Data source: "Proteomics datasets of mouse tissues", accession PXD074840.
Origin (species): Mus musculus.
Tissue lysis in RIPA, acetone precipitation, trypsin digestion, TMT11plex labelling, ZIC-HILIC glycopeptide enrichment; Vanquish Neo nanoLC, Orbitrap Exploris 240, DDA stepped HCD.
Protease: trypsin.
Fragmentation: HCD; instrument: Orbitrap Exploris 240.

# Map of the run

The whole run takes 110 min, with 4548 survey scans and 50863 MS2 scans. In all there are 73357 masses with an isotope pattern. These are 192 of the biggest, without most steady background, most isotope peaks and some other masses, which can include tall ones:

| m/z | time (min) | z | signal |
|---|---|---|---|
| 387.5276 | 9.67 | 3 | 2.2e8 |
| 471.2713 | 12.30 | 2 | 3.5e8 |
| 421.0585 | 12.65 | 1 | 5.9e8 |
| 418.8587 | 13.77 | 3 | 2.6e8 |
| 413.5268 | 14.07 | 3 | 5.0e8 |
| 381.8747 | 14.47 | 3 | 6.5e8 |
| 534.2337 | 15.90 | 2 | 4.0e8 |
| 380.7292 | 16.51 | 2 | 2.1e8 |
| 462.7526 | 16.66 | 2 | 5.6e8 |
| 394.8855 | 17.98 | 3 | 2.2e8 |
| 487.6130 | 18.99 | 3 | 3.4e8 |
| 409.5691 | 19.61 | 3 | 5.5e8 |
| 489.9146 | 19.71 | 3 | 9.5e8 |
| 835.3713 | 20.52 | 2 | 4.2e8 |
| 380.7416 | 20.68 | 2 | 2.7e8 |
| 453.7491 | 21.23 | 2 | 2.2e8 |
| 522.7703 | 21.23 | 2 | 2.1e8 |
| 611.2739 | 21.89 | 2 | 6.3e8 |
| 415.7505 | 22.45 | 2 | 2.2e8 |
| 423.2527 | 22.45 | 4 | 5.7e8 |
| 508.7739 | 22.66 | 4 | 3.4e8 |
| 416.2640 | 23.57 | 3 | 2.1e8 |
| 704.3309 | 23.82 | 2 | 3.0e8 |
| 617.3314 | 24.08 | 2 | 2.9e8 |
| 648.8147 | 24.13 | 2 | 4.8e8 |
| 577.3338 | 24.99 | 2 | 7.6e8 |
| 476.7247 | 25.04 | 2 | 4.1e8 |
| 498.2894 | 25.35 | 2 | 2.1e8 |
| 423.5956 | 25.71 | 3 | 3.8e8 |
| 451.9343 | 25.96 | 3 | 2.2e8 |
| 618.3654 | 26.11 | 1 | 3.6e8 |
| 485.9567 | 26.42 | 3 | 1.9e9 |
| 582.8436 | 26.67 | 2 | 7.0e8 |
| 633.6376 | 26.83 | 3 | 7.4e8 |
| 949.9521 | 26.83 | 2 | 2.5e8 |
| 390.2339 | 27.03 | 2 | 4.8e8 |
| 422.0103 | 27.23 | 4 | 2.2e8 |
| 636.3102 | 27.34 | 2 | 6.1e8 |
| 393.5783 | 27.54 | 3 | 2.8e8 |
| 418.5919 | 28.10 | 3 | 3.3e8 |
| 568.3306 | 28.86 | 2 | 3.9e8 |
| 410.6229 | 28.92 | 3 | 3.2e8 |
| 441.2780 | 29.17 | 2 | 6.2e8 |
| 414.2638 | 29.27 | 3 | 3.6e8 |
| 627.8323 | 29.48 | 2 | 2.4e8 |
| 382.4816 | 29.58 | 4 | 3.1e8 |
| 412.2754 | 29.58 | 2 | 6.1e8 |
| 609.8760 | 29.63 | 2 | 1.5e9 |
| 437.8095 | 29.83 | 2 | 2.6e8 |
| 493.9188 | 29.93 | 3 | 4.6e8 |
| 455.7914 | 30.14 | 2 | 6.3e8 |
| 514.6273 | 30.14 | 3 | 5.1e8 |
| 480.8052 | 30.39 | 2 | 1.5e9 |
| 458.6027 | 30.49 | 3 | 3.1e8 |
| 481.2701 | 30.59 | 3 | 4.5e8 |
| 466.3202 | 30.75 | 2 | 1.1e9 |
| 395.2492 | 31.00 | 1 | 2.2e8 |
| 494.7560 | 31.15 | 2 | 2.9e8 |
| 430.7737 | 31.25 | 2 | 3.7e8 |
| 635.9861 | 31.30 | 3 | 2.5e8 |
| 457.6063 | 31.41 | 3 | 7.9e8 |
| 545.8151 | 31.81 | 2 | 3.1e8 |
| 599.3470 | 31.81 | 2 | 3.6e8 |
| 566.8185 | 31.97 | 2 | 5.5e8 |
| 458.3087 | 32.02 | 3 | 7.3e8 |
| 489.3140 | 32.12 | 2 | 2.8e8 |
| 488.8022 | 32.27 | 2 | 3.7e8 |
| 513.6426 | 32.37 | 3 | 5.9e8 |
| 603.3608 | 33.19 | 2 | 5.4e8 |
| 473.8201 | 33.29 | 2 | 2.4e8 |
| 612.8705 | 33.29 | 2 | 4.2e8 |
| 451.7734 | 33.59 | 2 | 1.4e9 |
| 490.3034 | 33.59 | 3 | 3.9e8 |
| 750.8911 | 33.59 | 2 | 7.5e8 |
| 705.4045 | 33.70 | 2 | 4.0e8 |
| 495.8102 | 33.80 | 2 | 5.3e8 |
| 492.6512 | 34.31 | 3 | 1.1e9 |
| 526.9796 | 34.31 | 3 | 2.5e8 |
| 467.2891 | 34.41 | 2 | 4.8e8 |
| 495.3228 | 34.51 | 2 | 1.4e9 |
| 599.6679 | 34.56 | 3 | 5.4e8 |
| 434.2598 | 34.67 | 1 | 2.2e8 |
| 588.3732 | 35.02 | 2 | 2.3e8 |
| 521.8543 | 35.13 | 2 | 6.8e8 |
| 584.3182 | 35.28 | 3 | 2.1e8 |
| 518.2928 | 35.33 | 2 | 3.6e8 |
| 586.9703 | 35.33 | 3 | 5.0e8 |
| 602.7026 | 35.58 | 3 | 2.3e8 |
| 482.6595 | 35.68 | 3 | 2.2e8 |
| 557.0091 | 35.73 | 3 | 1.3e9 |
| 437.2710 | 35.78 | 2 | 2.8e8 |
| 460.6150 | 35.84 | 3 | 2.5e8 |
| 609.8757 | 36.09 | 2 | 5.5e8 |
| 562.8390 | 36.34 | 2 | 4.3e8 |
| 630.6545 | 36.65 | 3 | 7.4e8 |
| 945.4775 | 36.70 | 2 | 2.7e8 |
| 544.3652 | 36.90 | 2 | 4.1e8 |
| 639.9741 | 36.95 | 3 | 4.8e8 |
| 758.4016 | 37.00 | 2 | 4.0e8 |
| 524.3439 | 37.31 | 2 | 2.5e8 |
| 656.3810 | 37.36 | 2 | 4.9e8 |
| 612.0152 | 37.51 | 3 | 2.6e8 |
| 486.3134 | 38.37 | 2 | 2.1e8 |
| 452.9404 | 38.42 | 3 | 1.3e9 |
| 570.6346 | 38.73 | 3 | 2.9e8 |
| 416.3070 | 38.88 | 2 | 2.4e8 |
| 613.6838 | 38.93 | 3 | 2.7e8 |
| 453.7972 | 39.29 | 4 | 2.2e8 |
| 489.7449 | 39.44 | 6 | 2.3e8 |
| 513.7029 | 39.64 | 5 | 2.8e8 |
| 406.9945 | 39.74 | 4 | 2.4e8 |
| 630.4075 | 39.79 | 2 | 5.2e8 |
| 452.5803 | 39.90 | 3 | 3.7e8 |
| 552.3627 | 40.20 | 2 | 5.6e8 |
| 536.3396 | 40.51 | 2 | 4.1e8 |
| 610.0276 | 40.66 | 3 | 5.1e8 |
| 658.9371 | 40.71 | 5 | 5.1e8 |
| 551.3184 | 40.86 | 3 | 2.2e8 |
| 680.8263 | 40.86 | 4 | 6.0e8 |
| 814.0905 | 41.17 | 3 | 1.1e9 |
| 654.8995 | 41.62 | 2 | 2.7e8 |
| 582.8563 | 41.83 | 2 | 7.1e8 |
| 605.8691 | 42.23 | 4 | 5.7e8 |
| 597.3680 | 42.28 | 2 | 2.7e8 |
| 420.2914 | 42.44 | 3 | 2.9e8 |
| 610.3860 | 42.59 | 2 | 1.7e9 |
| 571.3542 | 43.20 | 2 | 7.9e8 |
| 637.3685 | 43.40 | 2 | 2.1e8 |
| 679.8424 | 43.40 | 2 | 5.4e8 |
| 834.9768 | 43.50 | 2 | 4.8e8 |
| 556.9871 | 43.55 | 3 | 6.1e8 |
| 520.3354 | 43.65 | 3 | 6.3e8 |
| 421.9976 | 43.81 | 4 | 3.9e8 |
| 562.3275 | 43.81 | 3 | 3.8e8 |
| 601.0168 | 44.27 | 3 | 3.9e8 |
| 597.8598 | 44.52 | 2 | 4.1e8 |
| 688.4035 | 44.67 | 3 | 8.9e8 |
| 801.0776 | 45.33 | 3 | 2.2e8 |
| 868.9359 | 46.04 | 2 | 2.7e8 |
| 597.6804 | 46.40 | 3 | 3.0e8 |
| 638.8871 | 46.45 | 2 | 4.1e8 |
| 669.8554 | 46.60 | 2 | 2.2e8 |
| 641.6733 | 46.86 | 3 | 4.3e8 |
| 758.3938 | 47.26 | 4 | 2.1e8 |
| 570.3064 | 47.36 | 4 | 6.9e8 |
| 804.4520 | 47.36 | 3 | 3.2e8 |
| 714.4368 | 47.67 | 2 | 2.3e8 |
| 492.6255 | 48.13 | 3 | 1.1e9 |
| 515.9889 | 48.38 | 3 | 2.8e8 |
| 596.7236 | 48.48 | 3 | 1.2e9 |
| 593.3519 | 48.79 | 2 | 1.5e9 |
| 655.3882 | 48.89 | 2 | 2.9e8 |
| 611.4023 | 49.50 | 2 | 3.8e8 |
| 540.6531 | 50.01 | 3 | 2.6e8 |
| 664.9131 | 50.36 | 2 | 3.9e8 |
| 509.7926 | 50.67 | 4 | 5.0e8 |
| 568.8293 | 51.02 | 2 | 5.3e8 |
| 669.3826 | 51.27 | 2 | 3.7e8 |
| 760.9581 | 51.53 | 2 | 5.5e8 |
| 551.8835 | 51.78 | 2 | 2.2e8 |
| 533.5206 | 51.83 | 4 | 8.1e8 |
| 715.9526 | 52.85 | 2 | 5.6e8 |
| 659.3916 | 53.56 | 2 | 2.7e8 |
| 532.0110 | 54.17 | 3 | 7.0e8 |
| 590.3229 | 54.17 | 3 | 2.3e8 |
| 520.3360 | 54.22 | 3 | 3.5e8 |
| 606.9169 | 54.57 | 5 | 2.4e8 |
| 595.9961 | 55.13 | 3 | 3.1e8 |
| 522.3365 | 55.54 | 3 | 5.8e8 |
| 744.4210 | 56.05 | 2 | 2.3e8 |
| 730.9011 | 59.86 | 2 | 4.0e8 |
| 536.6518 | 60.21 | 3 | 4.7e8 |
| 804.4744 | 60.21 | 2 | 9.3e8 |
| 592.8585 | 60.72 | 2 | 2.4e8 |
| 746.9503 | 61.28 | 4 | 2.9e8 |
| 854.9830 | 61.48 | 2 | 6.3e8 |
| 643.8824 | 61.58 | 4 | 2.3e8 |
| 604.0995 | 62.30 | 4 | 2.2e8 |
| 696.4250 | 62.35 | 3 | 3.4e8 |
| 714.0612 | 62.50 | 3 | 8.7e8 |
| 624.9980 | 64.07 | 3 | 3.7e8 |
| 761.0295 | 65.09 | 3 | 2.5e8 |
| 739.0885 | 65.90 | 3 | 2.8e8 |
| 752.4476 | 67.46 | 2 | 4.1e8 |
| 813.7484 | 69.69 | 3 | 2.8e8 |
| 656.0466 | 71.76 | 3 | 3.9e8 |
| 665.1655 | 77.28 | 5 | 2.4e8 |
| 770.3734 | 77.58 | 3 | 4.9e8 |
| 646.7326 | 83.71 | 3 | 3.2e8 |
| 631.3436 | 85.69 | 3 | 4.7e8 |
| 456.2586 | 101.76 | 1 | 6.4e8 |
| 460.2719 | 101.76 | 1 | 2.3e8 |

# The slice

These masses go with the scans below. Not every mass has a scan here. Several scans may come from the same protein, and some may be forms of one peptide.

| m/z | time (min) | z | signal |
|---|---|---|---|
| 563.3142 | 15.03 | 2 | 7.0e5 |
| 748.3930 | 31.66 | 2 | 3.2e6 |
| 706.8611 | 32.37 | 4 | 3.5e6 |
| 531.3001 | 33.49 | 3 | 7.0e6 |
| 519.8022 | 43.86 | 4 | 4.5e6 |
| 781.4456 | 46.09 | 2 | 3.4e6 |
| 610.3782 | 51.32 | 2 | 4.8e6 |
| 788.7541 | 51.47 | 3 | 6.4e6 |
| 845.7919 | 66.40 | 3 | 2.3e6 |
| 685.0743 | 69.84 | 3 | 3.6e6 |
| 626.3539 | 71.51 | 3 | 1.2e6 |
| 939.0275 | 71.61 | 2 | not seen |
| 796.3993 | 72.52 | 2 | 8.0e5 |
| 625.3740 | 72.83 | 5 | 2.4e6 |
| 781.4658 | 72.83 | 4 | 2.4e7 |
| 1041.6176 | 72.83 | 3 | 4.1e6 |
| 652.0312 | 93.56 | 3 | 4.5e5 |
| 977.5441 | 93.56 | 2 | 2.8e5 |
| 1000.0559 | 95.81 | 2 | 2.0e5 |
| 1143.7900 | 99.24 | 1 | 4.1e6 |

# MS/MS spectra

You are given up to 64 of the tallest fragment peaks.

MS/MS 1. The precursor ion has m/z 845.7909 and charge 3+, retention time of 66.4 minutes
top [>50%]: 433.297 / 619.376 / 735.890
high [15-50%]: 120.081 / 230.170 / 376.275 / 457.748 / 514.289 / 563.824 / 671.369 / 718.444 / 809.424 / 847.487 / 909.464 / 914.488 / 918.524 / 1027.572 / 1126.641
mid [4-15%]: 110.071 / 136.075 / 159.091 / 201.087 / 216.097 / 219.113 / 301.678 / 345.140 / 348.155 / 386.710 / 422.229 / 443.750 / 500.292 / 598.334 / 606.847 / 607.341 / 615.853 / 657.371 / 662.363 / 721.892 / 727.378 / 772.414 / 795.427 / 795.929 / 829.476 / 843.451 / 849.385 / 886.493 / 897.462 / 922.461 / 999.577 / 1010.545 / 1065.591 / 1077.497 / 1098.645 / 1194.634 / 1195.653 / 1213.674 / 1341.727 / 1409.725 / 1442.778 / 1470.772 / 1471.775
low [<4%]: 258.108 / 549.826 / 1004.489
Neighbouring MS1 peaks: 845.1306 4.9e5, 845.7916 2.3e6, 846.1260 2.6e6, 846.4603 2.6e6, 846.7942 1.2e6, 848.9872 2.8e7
Peaks accounted for:
376.275 → y1
433.297 → y2
619.376 → y3
718.444 → y4
847.487 → y5
918.524 → y6
1065.591 → y7
1194.634 → y8
1409.725 → y10
772.414 → b4
386.710 → b4^2
843.451 → b5
422.229 → b5^2
914.488 → b6
457.748 → b6^2
1027.572 → b7
514.289 → b7^2
1126.641 → b8
563.824 → b8^2
1213.674 → b9
607.341 → b9^2
1341.727 → b10
671.369 → b10^2
1470.772 → b11
735.890 → b11^2
809.424 → b12^2
909.464 → b14^2
301.678 → y3-NH3^2
829.476 → y5-H2O
897.462 → b6-NH3
1010.545 → b7-NH3
1195.653 → b9-H2O
598.334 → b9-H2O^2
662.363 → b10-H2O^2
727.378 → b11-NH3^2
886.493 → a6
999.577 → a7
1098.645 → a8
1442.778 → a11
201.087 → EA internal
216.097 → SQ internal
219.113 → FA internal
258.108 → QE internal
345.140 → SQE internal
348.155 → EFA internal
120.081 → imm(F)
159.091 → imm(W)
230.170 → whole tag
1471.775 → b11 isotope
Rank 1: [TMT6plex]-RQEEAALVSQEFAEVWGK[TMT6plex] 0.99

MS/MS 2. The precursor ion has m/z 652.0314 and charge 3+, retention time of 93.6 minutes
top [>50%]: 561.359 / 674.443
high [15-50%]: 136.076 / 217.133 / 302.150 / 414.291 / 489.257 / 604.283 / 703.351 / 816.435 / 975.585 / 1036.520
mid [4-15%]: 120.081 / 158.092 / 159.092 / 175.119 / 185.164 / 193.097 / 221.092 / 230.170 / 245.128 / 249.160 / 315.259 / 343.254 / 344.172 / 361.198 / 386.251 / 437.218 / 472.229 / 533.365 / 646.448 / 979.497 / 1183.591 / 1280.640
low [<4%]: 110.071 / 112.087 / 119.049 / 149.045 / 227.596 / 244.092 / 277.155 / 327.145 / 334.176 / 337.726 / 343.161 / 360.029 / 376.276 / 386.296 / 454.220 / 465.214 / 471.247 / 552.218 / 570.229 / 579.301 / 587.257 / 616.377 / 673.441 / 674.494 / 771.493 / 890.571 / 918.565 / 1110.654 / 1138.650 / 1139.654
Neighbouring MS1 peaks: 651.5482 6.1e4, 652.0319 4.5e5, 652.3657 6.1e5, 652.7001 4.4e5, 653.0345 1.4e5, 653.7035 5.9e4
Peaks accounted for:
175.119 → y1
361.198 → y2
489.257 → y3
604.283 → y4
703.351 → y5
816.435 → y6
979.497 → y7
1036.520 → y8
1183.591 → y9
1280.640 → y10
343.254 → b1
414.291 → b2
561.359 → b3
674.443 → b4
771.493 → b5
918.565 → b6
975.585 → b7
1138.650 → b8
158.092 → y1-NH3
344.172 → y2-NH3
471.247 → y3-H2O
472.229 → y3-NH3
587.257 → y4-NH3
315.259 → a1
386.296 → a2
533.365 → a3
646.448 → a4
890.571 → a6
1110.654 → a8
193.097 → GY-CO internal
217.133 → PF-CO internal
221.092 → GY internal
244.092 → DQ internal
245.128 → PF internal
249.160 → YL-CO internal
277.155 → YL internal
302.150 → PFG internal
334.176 → GYL internal
343.161 → VDQ internal
465.214 → PFGY internal
112.087 → imm(R-NH3)
120.081 → imm(F)
136.076 → imm(Y)
159.092 → imm(W)
230.170 → whole tag
1139.654 → b8 isotope
Rank 1: [TMT6plex]-IAFLPFGYLVDQWR 0.99

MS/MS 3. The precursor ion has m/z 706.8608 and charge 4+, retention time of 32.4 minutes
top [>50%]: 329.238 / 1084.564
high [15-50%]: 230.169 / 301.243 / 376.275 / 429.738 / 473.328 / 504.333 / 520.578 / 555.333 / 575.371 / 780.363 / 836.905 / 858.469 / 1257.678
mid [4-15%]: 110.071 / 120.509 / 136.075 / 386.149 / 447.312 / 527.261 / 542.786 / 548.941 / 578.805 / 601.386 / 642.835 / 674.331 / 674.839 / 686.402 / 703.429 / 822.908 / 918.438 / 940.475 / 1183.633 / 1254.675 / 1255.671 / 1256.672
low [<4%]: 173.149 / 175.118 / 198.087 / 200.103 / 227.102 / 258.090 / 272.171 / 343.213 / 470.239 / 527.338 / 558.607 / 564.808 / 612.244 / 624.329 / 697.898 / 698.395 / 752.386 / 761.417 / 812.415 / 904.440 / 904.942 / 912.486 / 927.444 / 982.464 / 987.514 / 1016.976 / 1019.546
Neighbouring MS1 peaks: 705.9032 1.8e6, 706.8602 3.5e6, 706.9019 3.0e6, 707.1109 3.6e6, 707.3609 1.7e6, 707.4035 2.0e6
Peaks accounted for:
376.275 → y1
447.312 → y2
504.333 → y3
575.371 → y4
703.429 → y5
624.329 → b4
752.386 → b5
1019.546 → b8
578.805 → b9^2
642.835 → b10^2
780.363 → b12^2
520.578 → b12^3
836.905 → b13^2
918.438 → b14^2
982.464 → b15^2
686.402 → y5-NH3
1016.976 → b16-H2O^2
200.103 → AGA internal
110.071 → imm(H)
136.075 → imm(Y)
230.169 → whole tag
Rank 1: [TMT6plex]-EAGHQGPLHQC[Carbamidomethyl]DIYQSAQAGAK[TMT6plex] 0.99
Another precursor seems to contribute: [TMT6plex]-VPEPC[Carbamidomethyl]QPK[TMT6plex]/2 at m/z 706.90, with y2 473.328, b3 555.333, y3 601.386, y4 761.417, b5 812.415, y5 858.469, b6 940.475, y6 987.514, y7 1084.564

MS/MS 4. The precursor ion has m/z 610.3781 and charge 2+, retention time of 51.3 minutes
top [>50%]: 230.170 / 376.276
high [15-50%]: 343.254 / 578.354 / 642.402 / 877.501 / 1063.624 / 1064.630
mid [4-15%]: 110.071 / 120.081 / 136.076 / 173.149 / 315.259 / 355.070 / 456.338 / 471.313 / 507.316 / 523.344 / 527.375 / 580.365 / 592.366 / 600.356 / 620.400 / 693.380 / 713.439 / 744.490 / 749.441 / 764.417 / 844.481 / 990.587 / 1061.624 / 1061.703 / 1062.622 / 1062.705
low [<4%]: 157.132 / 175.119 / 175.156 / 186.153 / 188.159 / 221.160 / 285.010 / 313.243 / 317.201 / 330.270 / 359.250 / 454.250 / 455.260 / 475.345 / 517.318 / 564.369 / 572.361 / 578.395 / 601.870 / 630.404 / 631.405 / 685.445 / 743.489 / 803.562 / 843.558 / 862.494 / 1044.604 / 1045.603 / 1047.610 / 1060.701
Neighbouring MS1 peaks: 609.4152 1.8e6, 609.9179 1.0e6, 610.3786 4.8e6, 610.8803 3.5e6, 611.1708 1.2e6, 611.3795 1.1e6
Peaks accounted for:
376.276 → y1
507.316 → y2
578.354 → y3
693.380 → y4
764.417 → y5
877.501 → y6
343.254 → b1
456.338 → b2
527.375 → b3
642.402 → b4
713.439 → b5
844.481 → b6
359.250 → y1-NH3
315.259 → a1
685.445 → a5
601.870 → p-NH3^2
230.170 → whole tag
Rank 1: [TMT6plex]-LLADAMK[TMT6plex] 0.99

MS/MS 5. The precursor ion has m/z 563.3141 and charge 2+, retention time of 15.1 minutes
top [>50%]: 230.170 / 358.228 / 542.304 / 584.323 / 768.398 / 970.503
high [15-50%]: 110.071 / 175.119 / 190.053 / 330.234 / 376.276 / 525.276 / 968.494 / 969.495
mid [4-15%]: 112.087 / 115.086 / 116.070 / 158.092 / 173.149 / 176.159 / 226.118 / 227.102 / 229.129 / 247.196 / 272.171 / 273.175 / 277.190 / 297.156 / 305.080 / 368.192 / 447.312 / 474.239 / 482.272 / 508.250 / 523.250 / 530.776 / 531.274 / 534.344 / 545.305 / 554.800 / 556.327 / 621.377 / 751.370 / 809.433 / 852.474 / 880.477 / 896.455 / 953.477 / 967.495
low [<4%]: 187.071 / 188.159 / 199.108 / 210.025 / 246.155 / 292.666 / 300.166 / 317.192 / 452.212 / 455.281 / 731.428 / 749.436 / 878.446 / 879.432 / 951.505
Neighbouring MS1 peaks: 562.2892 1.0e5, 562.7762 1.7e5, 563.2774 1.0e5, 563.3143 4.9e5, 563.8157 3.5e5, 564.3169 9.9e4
Peaks accounted for:
175.119 → y1
246.155 → y2
317.192 → y3
542.304 → y5
768.398 → y7
358.228 → b1
455.281 → b2
584.323 → b3
809.433 → b5
880.477 → b6
951.505 → b7
158.092 → y1-NH3
229.129 → y2-NH3
300.166 → y3-NH3
525.276 → y5-NH3
751.370 → y7-NH3
330.234 → a1
556.327 → a3
852.474 → a6
554.800 → p-NH3^2
199.108 → PE-CO internal
226.118 → PQ internal
227.102 → PE internal
297.156 → PQA internal
368.192 → PQAA internal
452.212 → PEPQ internal
523.250 → PEPQA internal
112.087 → imm(R-NH3)
230.170 → whole tag
Rank 1: [TMT6plex]-QPEPQAAR 0.99

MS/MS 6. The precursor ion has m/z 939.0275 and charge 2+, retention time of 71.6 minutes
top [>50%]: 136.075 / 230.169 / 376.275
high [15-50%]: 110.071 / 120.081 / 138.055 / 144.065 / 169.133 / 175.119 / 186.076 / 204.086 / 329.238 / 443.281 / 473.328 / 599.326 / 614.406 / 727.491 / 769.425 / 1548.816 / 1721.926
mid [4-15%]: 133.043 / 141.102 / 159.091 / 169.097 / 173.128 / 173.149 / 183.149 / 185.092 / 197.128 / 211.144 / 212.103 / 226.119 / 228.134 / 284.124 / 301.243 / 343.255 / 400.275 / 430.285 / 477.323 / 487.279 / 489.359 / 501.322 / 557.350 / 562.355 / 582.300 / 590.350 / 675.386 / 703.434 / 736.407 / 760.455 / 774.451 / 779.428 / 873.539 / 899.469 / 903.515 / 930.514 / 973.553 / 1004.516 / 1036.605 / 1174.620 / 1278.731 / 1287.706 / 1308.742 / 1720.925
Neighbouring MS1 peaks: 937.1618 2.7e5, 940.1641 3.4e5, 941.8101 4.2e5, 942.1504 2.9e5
Peaks accounted for:
175.119 → y1
599.326 → y5
1004.516 → y8
1174.620 → y10
1287.706 → y11
1548.816 → y13
329.238 → b1
443.281 → b2
590.350 → b3
703.434 → b4
760.455 → b5
873.539 → b6
1036.605 → b7
1278.731 → b9
582.300 → y5-NH3
301.243 → a1
562.355 → a3
930.514 → p-NH3^2
120.081 → imm(F)
136.075 → imm(Y)
230.169 → whole tag
Rank 1: [TMT6plex]-VNFLGLYLEPQQAR 0.99

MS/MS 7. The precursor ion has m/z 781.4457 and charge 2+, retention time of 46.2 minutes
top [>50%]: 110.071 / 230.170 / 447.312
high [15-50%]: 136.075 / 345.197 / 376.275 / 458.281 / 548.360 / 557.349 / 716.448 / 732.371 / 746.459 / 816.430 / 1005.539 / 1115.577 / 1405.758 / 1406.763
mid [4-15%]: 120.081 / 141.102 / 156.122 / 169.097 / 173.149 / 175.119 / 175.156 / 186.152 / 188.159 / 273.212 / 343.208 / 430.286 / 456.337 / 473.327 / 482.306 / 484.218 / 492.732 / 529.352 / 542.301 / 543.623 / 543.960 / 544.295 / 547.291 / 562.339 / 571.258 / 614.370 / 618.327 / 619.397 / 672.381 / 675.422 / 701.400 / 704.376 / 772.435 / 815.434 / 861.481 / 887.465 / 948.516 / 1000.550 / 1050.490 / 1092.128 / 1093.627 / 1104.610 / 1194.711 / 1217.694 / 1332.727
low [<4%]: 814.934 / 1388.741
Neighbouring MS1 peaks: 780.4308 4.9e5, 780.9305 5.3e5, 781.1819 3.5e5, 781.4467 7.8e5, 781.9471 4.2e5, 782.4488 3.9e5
Peaks accounted for:
376.275 → y1
447.312 → y2
562.339 → y3
675.422 → y4
746.459 → y5
861.481 → y6
948.516 → y7
1005.539 → y8
1104.610 → y9
1217.694 → y10
345.197 → b1
458.281 → b2
557.349 → b3
614.370 → b4
701.400 → b5
816.430 → b6
887.465 → b7
1000.550 → b8
1115.577 → b9
544.295 → y9-NH3^2
430.286 → a2
529.352 → a3
772.435 → p-H2O^2
230.170 → whole tag
Rank 1: [TMT6plex]-DLVGSDALDAK[TMT6plex] 0.99

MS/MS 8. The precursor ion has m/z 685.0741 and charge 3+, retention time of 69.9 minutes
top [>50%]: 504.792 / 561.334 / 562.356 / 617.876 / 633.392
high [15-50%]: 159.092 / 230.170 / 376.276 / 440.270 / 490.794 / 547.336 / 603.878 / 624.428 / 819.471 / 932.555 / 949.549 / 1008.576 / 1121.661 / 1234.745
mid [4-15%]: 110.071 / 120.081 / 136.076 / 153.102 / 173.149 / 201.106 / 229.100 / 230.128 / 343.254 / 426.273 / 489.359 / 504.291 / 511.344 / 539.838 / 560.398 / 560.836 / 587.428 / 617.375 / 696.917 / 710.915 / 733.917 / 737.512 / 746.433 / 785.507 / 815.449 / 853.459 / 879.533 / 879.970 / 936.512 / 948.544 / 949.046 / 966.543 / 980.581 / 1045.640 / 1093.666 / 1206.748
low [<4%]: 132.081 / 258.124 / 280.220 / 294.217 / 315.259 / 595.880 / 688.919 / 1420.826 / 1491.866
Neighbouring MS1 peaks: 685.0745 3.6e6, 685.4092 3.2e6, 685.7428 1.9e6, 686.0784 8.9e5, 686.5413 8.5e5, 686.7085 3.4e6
Peaks accounted for:
376.276 → y1
562.356 → y2
633.392 → y3
819.471 → y4
932.555 → y5
1045.640 → y6
587.428 → b1
294.217 → b1^2
879.533 → b3
440.270 → b3^2
1008.576 → b4
504.792 → b4^2
1121.661 → b5
561.334 → b5^2
1234.745 → b6
617.876 → b6^2
1420.826 → b7
710.915 → b7^2
1491.866 → b8
746.433 → b8^2
980.581 → a4
1093.666 → a5
1206.748 → a6
230.128 → WA-CO internal
258.124 → WA internal
136.076 → imm(Y)
159.092 → imm(W)
230.170 → whole tag
Rank 1: [TMT6plex]-K[TMT6plex]YEELLWAWK[TMT6plex] 0.99

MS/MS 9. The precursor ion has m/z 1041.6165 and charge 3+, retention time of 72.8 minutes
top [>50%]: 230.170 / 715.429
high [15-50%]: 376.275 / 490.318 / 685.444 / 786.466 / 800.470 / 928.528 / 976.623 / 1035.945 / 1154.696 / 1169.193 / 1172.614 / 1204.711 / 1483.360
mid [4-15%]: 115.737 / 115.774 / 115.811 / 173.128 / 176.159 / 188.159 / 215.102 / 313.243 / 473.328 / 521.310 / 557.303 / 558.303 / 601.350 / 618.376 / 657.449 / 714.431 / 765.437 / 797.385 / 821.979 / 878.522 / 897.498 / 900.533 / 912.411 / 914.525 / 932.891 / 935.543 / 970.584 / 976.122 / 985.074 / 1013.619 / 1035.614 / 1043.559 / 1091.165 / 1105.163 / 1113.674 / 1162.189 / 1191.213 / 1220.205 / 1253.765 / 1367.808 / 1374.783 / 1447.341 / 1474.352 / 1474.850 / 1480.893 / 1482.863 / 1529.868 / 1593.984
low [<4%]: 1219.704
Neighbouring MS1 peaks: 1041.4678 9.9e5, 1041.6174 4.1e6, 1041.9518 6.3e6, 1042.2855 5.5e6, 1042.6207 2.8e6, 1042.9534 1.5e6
Peaks accounted for:
376.275 → y1
490.318 → y2
618.376 → y3
715.429 → y4
786.466 → y5
914.525 → y6
1043.559 → y7
1172.614 → y8
1529.868 → y9
765.437 → y9^2
821.979 → y10^2
878.522 → y11^2
935.543 → y12^2
985.074 → y13^2
1162.189 → y16^2
1219.704 → y17^2
215.102 → b2
685.444 → b4
800.470 → b5
928.528 → b6
521.310 → b7^2
1154.696 → b8
1253.765 → b9
1367.808 → b10
1480.893 → b11
1593.984 → b12
976.122 → b13^2
1105.163 → b15^2
1169.193 → b16^2
1204.711 → b17^2
601.350 → y3-NH3
897.498 → y6-NH3
657.449 → a4
900.533 → a6
1035.614 → p-H2O^3
1035.945 → p-NH3^3
714.431 → LK[TMT6plex]DQ internal
230.170 → whole tag
976.623 → b13^2 isotope
1220.205 → y17^2 isotope
Rank 1: [Acetyl]-ATLK[TMT6plex]DQLIVNLLK[TMT6plex]EEQAPQNK[TMT6plex] 0.99

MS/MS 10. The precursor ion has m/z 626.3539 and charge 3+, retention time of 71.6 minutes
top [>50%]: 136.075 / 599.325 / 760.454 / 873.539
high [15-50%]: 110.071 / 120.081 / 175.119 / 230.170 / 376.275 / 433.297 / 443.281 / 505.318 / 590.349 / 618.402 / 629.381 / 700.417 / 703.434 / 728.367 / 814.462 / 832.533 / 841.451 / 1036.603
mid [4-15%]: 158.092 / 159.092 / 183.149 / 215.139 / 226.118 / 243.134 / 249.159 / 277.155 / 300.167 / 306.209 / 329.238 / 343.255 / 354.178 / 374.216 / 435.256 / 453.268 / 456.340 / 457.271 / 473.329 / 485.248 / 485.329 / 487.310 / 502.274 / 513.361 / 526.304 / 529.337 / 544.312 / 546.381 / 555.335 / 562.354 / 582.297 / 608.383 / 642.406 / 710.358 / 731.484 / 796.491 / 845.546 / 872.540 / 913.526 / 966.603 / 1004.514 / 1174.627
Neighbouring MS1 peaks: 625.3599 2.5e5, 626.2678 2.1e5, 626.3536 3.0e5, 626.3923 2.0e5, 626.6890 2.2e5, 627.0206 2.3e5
Same neutral mass as scan 6, in a different charge state and at about the same time. Shared peaks include that scan's b4, b5, b6, b7, y1, y5, y8 and y10.
Peaks accounted for:
175.119 → y1
374.216 → y3
502.274 → y4
599.325 → y5
300.167 → y5^2
728.367 → y6
841.451 → y7
1004.514 → y8
1174.627 → y10
329.238 → b1
443.281 → b2
590.349 → b3
703.434 → b4
760.454 → b5
873.539 → b6
1036.603 → b7
158.092 → y1-NH3
485.248 → y4-NH3
582.297 → y5-NH3
710.358 → y6-H2O
562.354 → a3
845.546 → a6
215.139 → LE-CO internal
226.118 → PQ internal
243.134 → LE internal
249.159 → LY-CO internal
277.155 → LY internal
354.178 → PQQ internal
120.081 → imm(F)
136.075 → imm(Y)
230.170 → whole tag
Rank 1: [TMT6plex]-VNFLGLYLEPQQAR 0.99

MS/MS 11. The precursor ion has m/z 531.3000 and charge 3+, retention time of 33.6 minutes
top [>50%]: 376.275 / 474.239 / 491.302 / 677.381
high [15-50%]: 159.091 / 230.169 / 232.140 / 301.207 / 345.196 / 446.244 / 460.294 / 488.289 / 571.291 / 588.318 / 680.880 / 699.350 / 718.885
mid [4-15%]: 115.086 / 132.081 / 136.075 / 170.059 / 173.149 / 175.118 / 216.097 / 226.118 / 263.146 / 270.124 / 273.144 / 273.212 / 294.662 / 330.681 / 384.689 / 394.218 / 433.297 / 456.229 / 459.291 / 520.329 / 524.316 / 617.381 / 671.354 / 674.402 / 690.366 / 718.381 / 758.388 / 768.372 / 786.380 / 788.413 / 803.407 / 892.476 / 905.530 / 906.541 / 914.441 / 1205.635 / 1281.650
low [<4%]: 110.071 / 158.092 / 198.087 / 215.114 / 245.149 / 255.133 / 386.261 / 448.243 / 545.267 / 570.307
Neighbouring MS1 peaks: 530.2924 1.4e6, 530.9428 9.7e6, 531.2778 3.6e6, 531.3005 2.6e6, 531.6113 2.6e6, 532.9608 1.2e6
Peaks accounted for:
175.118 → y1
232.140 → y2
545.267 → y5
448.243 → b2
690.366 → b4
524.316 → b5^2
680.880 → b8^2
158.092 → y1-NH3
215.114 → y2-NH3
216.097 → y4-NH3^2
230.169 → whole tag
Rank 1: [TMT6plex]-SMLEK[TMT6plex]PTDGR 0.90

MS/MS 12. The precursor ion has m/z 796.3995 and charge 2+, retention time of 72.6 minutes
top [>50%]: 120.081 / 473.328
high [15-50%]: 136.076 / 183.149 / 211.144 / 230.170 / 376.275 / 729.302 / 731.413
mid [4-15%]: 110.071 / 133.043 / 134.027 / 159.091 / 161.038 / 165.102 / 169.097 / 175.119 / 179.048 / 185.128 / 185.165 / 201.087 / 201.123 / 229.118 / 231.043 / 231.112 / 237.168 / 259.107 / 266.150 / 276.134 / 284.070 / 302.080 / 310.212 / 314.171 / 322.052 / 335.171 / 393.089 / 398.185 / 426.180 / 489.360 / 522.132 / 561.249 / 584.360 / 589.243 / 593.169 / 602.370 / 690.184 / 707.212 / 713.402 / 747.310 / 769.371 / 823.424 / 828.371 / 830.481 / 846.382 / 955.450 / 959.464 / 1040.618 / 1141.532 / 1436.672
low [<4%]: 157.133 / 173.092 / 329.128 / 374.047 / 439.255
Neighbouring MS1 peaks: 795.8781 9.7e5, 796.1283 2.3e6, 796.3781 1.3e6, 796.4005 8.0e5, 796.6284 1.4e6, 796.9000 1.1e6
Peaks accounted for:
175.119 → y1
823.424 → y5
769.371 → b4
955.450 → b5
1141.532 → b6
120.081 → imm(F)
136.076 → imm(Y)
159.091 → imm(W)
230.170 → whole tag
Rank 1: [TMT6plex]-YNFDWWYLR 0.95

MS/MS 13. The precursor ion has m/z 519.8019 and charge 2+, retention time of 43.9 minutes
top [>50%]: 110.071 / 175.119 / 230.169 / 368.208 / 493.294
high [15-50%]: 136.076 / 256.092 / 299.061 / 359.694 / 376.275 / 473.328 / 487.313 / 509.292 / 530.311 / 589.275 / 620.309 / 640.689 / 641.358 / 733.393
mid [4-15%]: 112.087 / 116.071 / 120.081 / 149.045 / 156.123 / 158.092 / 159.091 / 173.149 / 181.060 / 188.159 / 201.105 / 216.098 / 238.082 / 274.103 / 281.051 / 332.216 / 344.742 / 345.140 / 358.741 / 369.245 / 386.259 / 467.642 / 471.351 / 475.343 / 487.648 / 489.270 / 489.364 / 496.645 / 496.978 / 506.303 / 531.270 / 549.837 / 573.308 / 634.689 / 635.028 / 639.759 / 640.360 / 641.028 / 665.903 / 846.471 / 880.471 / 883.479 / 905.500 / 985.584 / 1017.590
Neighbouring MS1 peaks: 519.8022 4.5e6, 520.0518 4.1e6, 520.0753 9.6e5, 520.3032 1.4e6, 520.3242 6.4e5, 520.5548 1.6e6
Peaks accounted for: nothing assigned
Rank 1: no confident match

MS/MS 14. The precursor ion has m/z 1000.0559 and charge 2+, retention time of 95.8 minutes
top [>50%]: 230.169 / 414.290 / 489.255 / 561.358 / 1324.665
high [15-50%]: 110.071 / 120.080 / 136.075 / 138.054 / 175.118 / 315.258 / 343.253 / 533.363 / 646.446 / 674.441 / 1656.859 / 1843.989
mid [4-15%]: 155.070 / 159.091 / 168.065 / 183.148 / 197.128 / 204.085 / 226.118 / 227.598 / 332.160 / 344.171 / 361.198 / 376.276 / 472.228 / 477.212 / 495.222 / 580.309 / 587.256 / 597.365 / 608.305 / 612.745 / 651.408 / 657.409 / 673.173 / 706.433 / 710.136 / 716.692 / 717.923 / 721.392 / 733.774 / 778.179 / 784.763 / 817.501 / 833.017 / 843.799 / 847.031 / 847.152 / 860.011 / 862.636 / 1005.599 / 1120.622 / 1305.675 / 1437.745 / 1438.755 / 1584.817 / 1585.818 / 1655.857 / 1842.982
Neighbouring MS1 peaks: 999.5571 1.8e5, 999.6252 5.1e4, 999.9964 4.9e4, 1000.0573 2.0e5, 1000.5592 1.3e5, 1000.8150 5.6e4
Peaks accounted for:
175.118 → y1
361.198 → y2
489.255 → y3
1324.665 → y10
1437.745 → y11
1584.817 → y12
1655.857 → y13
343.253 → b1
414.290 → b2
561.358 → b3
674.441 → b4
1005.599 → b7
344.171 → y2-NH3
472.228 → y3-NH3
587.256 → y4-NH3
315.258 → a1
533.363 → a3
646.446 → a4
332.160 → PFS internal
495.222 → PFSY internal
608.305 → PFSYL internal
721.392 → PFSYLI internal
120.080 → imm(F)
136.075 → imm(Y)
159.091 → imm(W)
230.169 → whole tag
1438.755 → y11 isotope
1585.818 → y12 isotope
1656.859 → y13 isotope
Rank 1: [TMT6plex]-IAFIPFSYLIDQWR with an M+1 precursor 0.99

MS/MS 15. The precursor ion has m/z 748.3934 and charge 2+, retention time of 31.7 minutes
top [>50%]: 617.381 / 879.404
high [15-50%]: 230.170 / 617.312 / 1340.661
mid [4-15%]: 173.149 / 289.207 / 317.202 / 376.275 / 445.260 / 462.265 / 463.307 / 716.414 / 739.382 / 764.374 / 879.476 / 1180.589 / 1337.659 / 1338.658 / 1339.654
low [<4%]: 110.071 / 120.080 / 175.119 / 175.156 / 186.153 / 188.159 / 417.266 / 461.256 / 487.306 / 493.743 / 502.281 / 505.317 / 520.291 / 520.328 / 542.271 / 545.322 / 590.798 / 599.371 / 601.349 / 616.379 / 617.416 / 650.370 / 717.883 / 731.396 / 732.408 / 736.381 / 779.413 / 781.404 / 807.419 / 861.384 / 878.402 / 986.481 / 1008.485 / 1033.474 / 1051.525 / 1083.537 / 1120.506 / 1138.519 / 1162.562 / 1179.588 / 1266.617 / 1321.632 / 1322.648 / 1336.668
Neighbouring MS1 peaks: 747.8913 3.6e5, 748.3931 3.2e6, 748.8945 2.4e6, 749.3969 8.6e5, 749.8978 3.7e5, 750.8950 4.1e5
Peaks accounted for:
376.275 → y1
463.307 → y2
520.328 → y3
617.381 → y4
732.408 → y5
879.476 → y6
1051.525 → y8
1179.588 → y9
317.202 → b1
445.260 → b2
502.281 → b3
617.312 → b4
764.374 → b5
879.404 → b6
1033.474 → b8
1120.506 → b9
599.371 → y4-H2O
1162.562 → y9-NH3
861.384 → b6-H2O
289.207 → a1
417.266 → a2
736.381 → a5
739.382 → p-H2O^2
120.080 → imm(F)
230.170 → whole tag
Rank 1: [TMT6plex]-SQGDFDPGSK[TMT6plex] 0.99

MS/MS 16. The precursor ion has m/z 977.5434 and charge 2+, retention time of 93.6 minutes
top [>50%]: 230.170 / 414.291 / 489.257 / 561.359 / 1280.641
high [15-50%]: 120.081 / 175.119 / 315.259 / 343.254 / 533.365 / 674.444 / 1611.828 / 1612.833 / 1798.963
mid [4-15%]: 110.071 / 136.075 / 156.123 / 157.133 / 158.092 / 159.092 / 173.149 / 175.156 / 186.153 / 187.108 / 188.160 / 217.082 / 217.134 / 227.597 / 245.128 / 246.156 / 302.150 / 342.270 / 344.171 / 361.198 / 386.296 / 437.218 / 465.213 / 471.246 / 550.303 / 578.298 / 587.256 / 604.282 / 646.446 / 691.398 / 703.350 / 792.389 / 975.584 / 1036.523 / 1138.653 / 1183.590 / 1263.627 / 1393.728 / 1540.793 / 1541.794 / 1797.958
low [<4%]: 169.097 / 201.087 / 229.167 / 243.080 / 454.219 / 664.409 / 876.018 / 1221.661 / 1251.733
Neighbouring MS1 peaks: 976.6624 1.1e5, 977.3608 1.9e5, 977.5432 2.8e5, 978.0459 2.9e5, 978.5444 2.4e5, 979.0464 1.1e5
The same neutral mass as scan 2, in a different charge state and at about the same time. Shared peaks include that scan's y1, y2, y3, y4, y5, y8, y9 and y10.
Peaks accounted for:
175.119 → y1
361.198 → y2
489.257 → y3
604.282 → y4
703.350 → y5
1036.523 → y8
1183.590 → y9
1280.641 → y10
1393.728 → y11
1540.793 → y12
1611.828 → y13
343.254 → b1
414.291 → b2
561.359 → b3
674.444 → b4
975.584 → b7
1138.653 → b8
1251.733 → b9
158.092 → y1-NH3
344.171 → y2-NH3
471.246 → y3-H2O
587.256 → y4-NH3
315.259 → a1
386.296 → a2
533.365 → a3
646.446 → a4
217.134 → PF-CO internal
245.128 → PF internal
302.150 → PFG internal
465.213 → PFGY internal
578.298 → PFGYL internal
120.081 → imm(F)
136.075 → imm(Y)
159.092 → imm(W)
230.170 → whole tag
1541.794 → y12 isotope
1612.833 → y13 isotope
Rank 1: [TMT6plex]-IAFLPFGYLVDQWR 0.99

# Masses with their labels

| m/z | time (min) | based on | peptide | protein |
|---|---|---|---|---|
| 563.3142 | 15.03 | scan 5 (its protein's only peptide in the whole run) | [TMT6plex]-QPEPQAAR | Tmem233 (rests on one peptide) |
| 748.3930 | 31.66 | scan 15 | [TMT6plex]-SQGDFDPGSK[TMT6plex] | Ace |
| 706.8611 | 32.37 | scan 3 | [TMT6plex]-EAGHQGPLHQC[Carbamidomethyl]DIYQSAQAGAK[TMT6plex] | Ace |
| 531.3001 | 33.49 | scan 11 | [TMT6plex]-SMLEK[TMT6plex]PTDGR | Ace |
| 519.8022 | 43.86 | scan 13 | no label | - |
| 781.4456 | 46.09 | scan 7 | [TMT6plex]-DLVGSDALDAK[TMT6plex] | Ace |
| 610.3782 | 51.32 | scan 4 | [TMT6plex]-LLADAMK[TMT6plex] | Ace |
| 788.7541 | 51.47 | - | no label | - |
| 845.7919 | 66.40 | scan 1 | [TMT6plex]-RQEEAALVSQEFAEVWGK[TMT6plex] | Ace |
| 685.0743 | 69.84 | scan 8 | [TMT6plex]-K[TMT6plex]YEELLWAWK[TMT6plex] | Ace |
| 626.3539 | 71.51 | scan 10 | [TMT6plex]-VNFLGLYLEPQQAR | Ace |
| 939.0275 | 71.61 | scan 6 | [TMT6plex]-VNFLGLYLEPQQAR | Ace |
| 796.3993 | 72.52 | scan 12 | [TMT6plex]-YNFDWWYLR | Ace |
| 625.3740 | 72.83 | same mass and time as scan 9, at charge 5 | [Acetyl]-ATLK[TMT6plex]DQLIVNLLK[TMT6plex]EEQAPQNK[TMT6plex] | Ldha |
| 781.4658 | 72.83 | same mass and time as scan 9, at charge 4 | [Acetyl]-ATLK[TMT6plex]DQLIVNLLK[TMT6plex]EEQAPQNK[TMT6plex] | Ldha |
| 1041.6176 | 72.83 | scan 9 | [Acetyl]-ATLK[TMT6plex]DQLIVNLLK[TMT6plex]EEQAPQNK[TMT6plex] | Ldha |
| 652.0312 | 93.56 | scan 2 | [TMT6plex]-IAFLPFGYLVDQWR | Ace |
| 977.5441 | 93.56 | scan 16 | [TMT6plex]-IAFLPFGYLVDQWR | Ace |
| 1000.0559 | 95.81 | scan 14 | [TMT6plex]-IAFIPFSYLIDQWR with an M+1 precursor | Ace |
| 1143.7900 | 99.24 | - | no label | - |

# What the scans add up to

- Scans 1, 2, 3, 4, 6, 7, 8, 10, 11, 12, 14, 15 and 16: 11 peptides of Angiotensin-converting enzyme (Ace, P09470). These scans cover residues 87-104, 351-360, 467-480, 493-501, 552-573, 592-602, 784-793, 1065-1078, 1112-1121, 1171-1177 and 1248-1261 of its 1312 residues.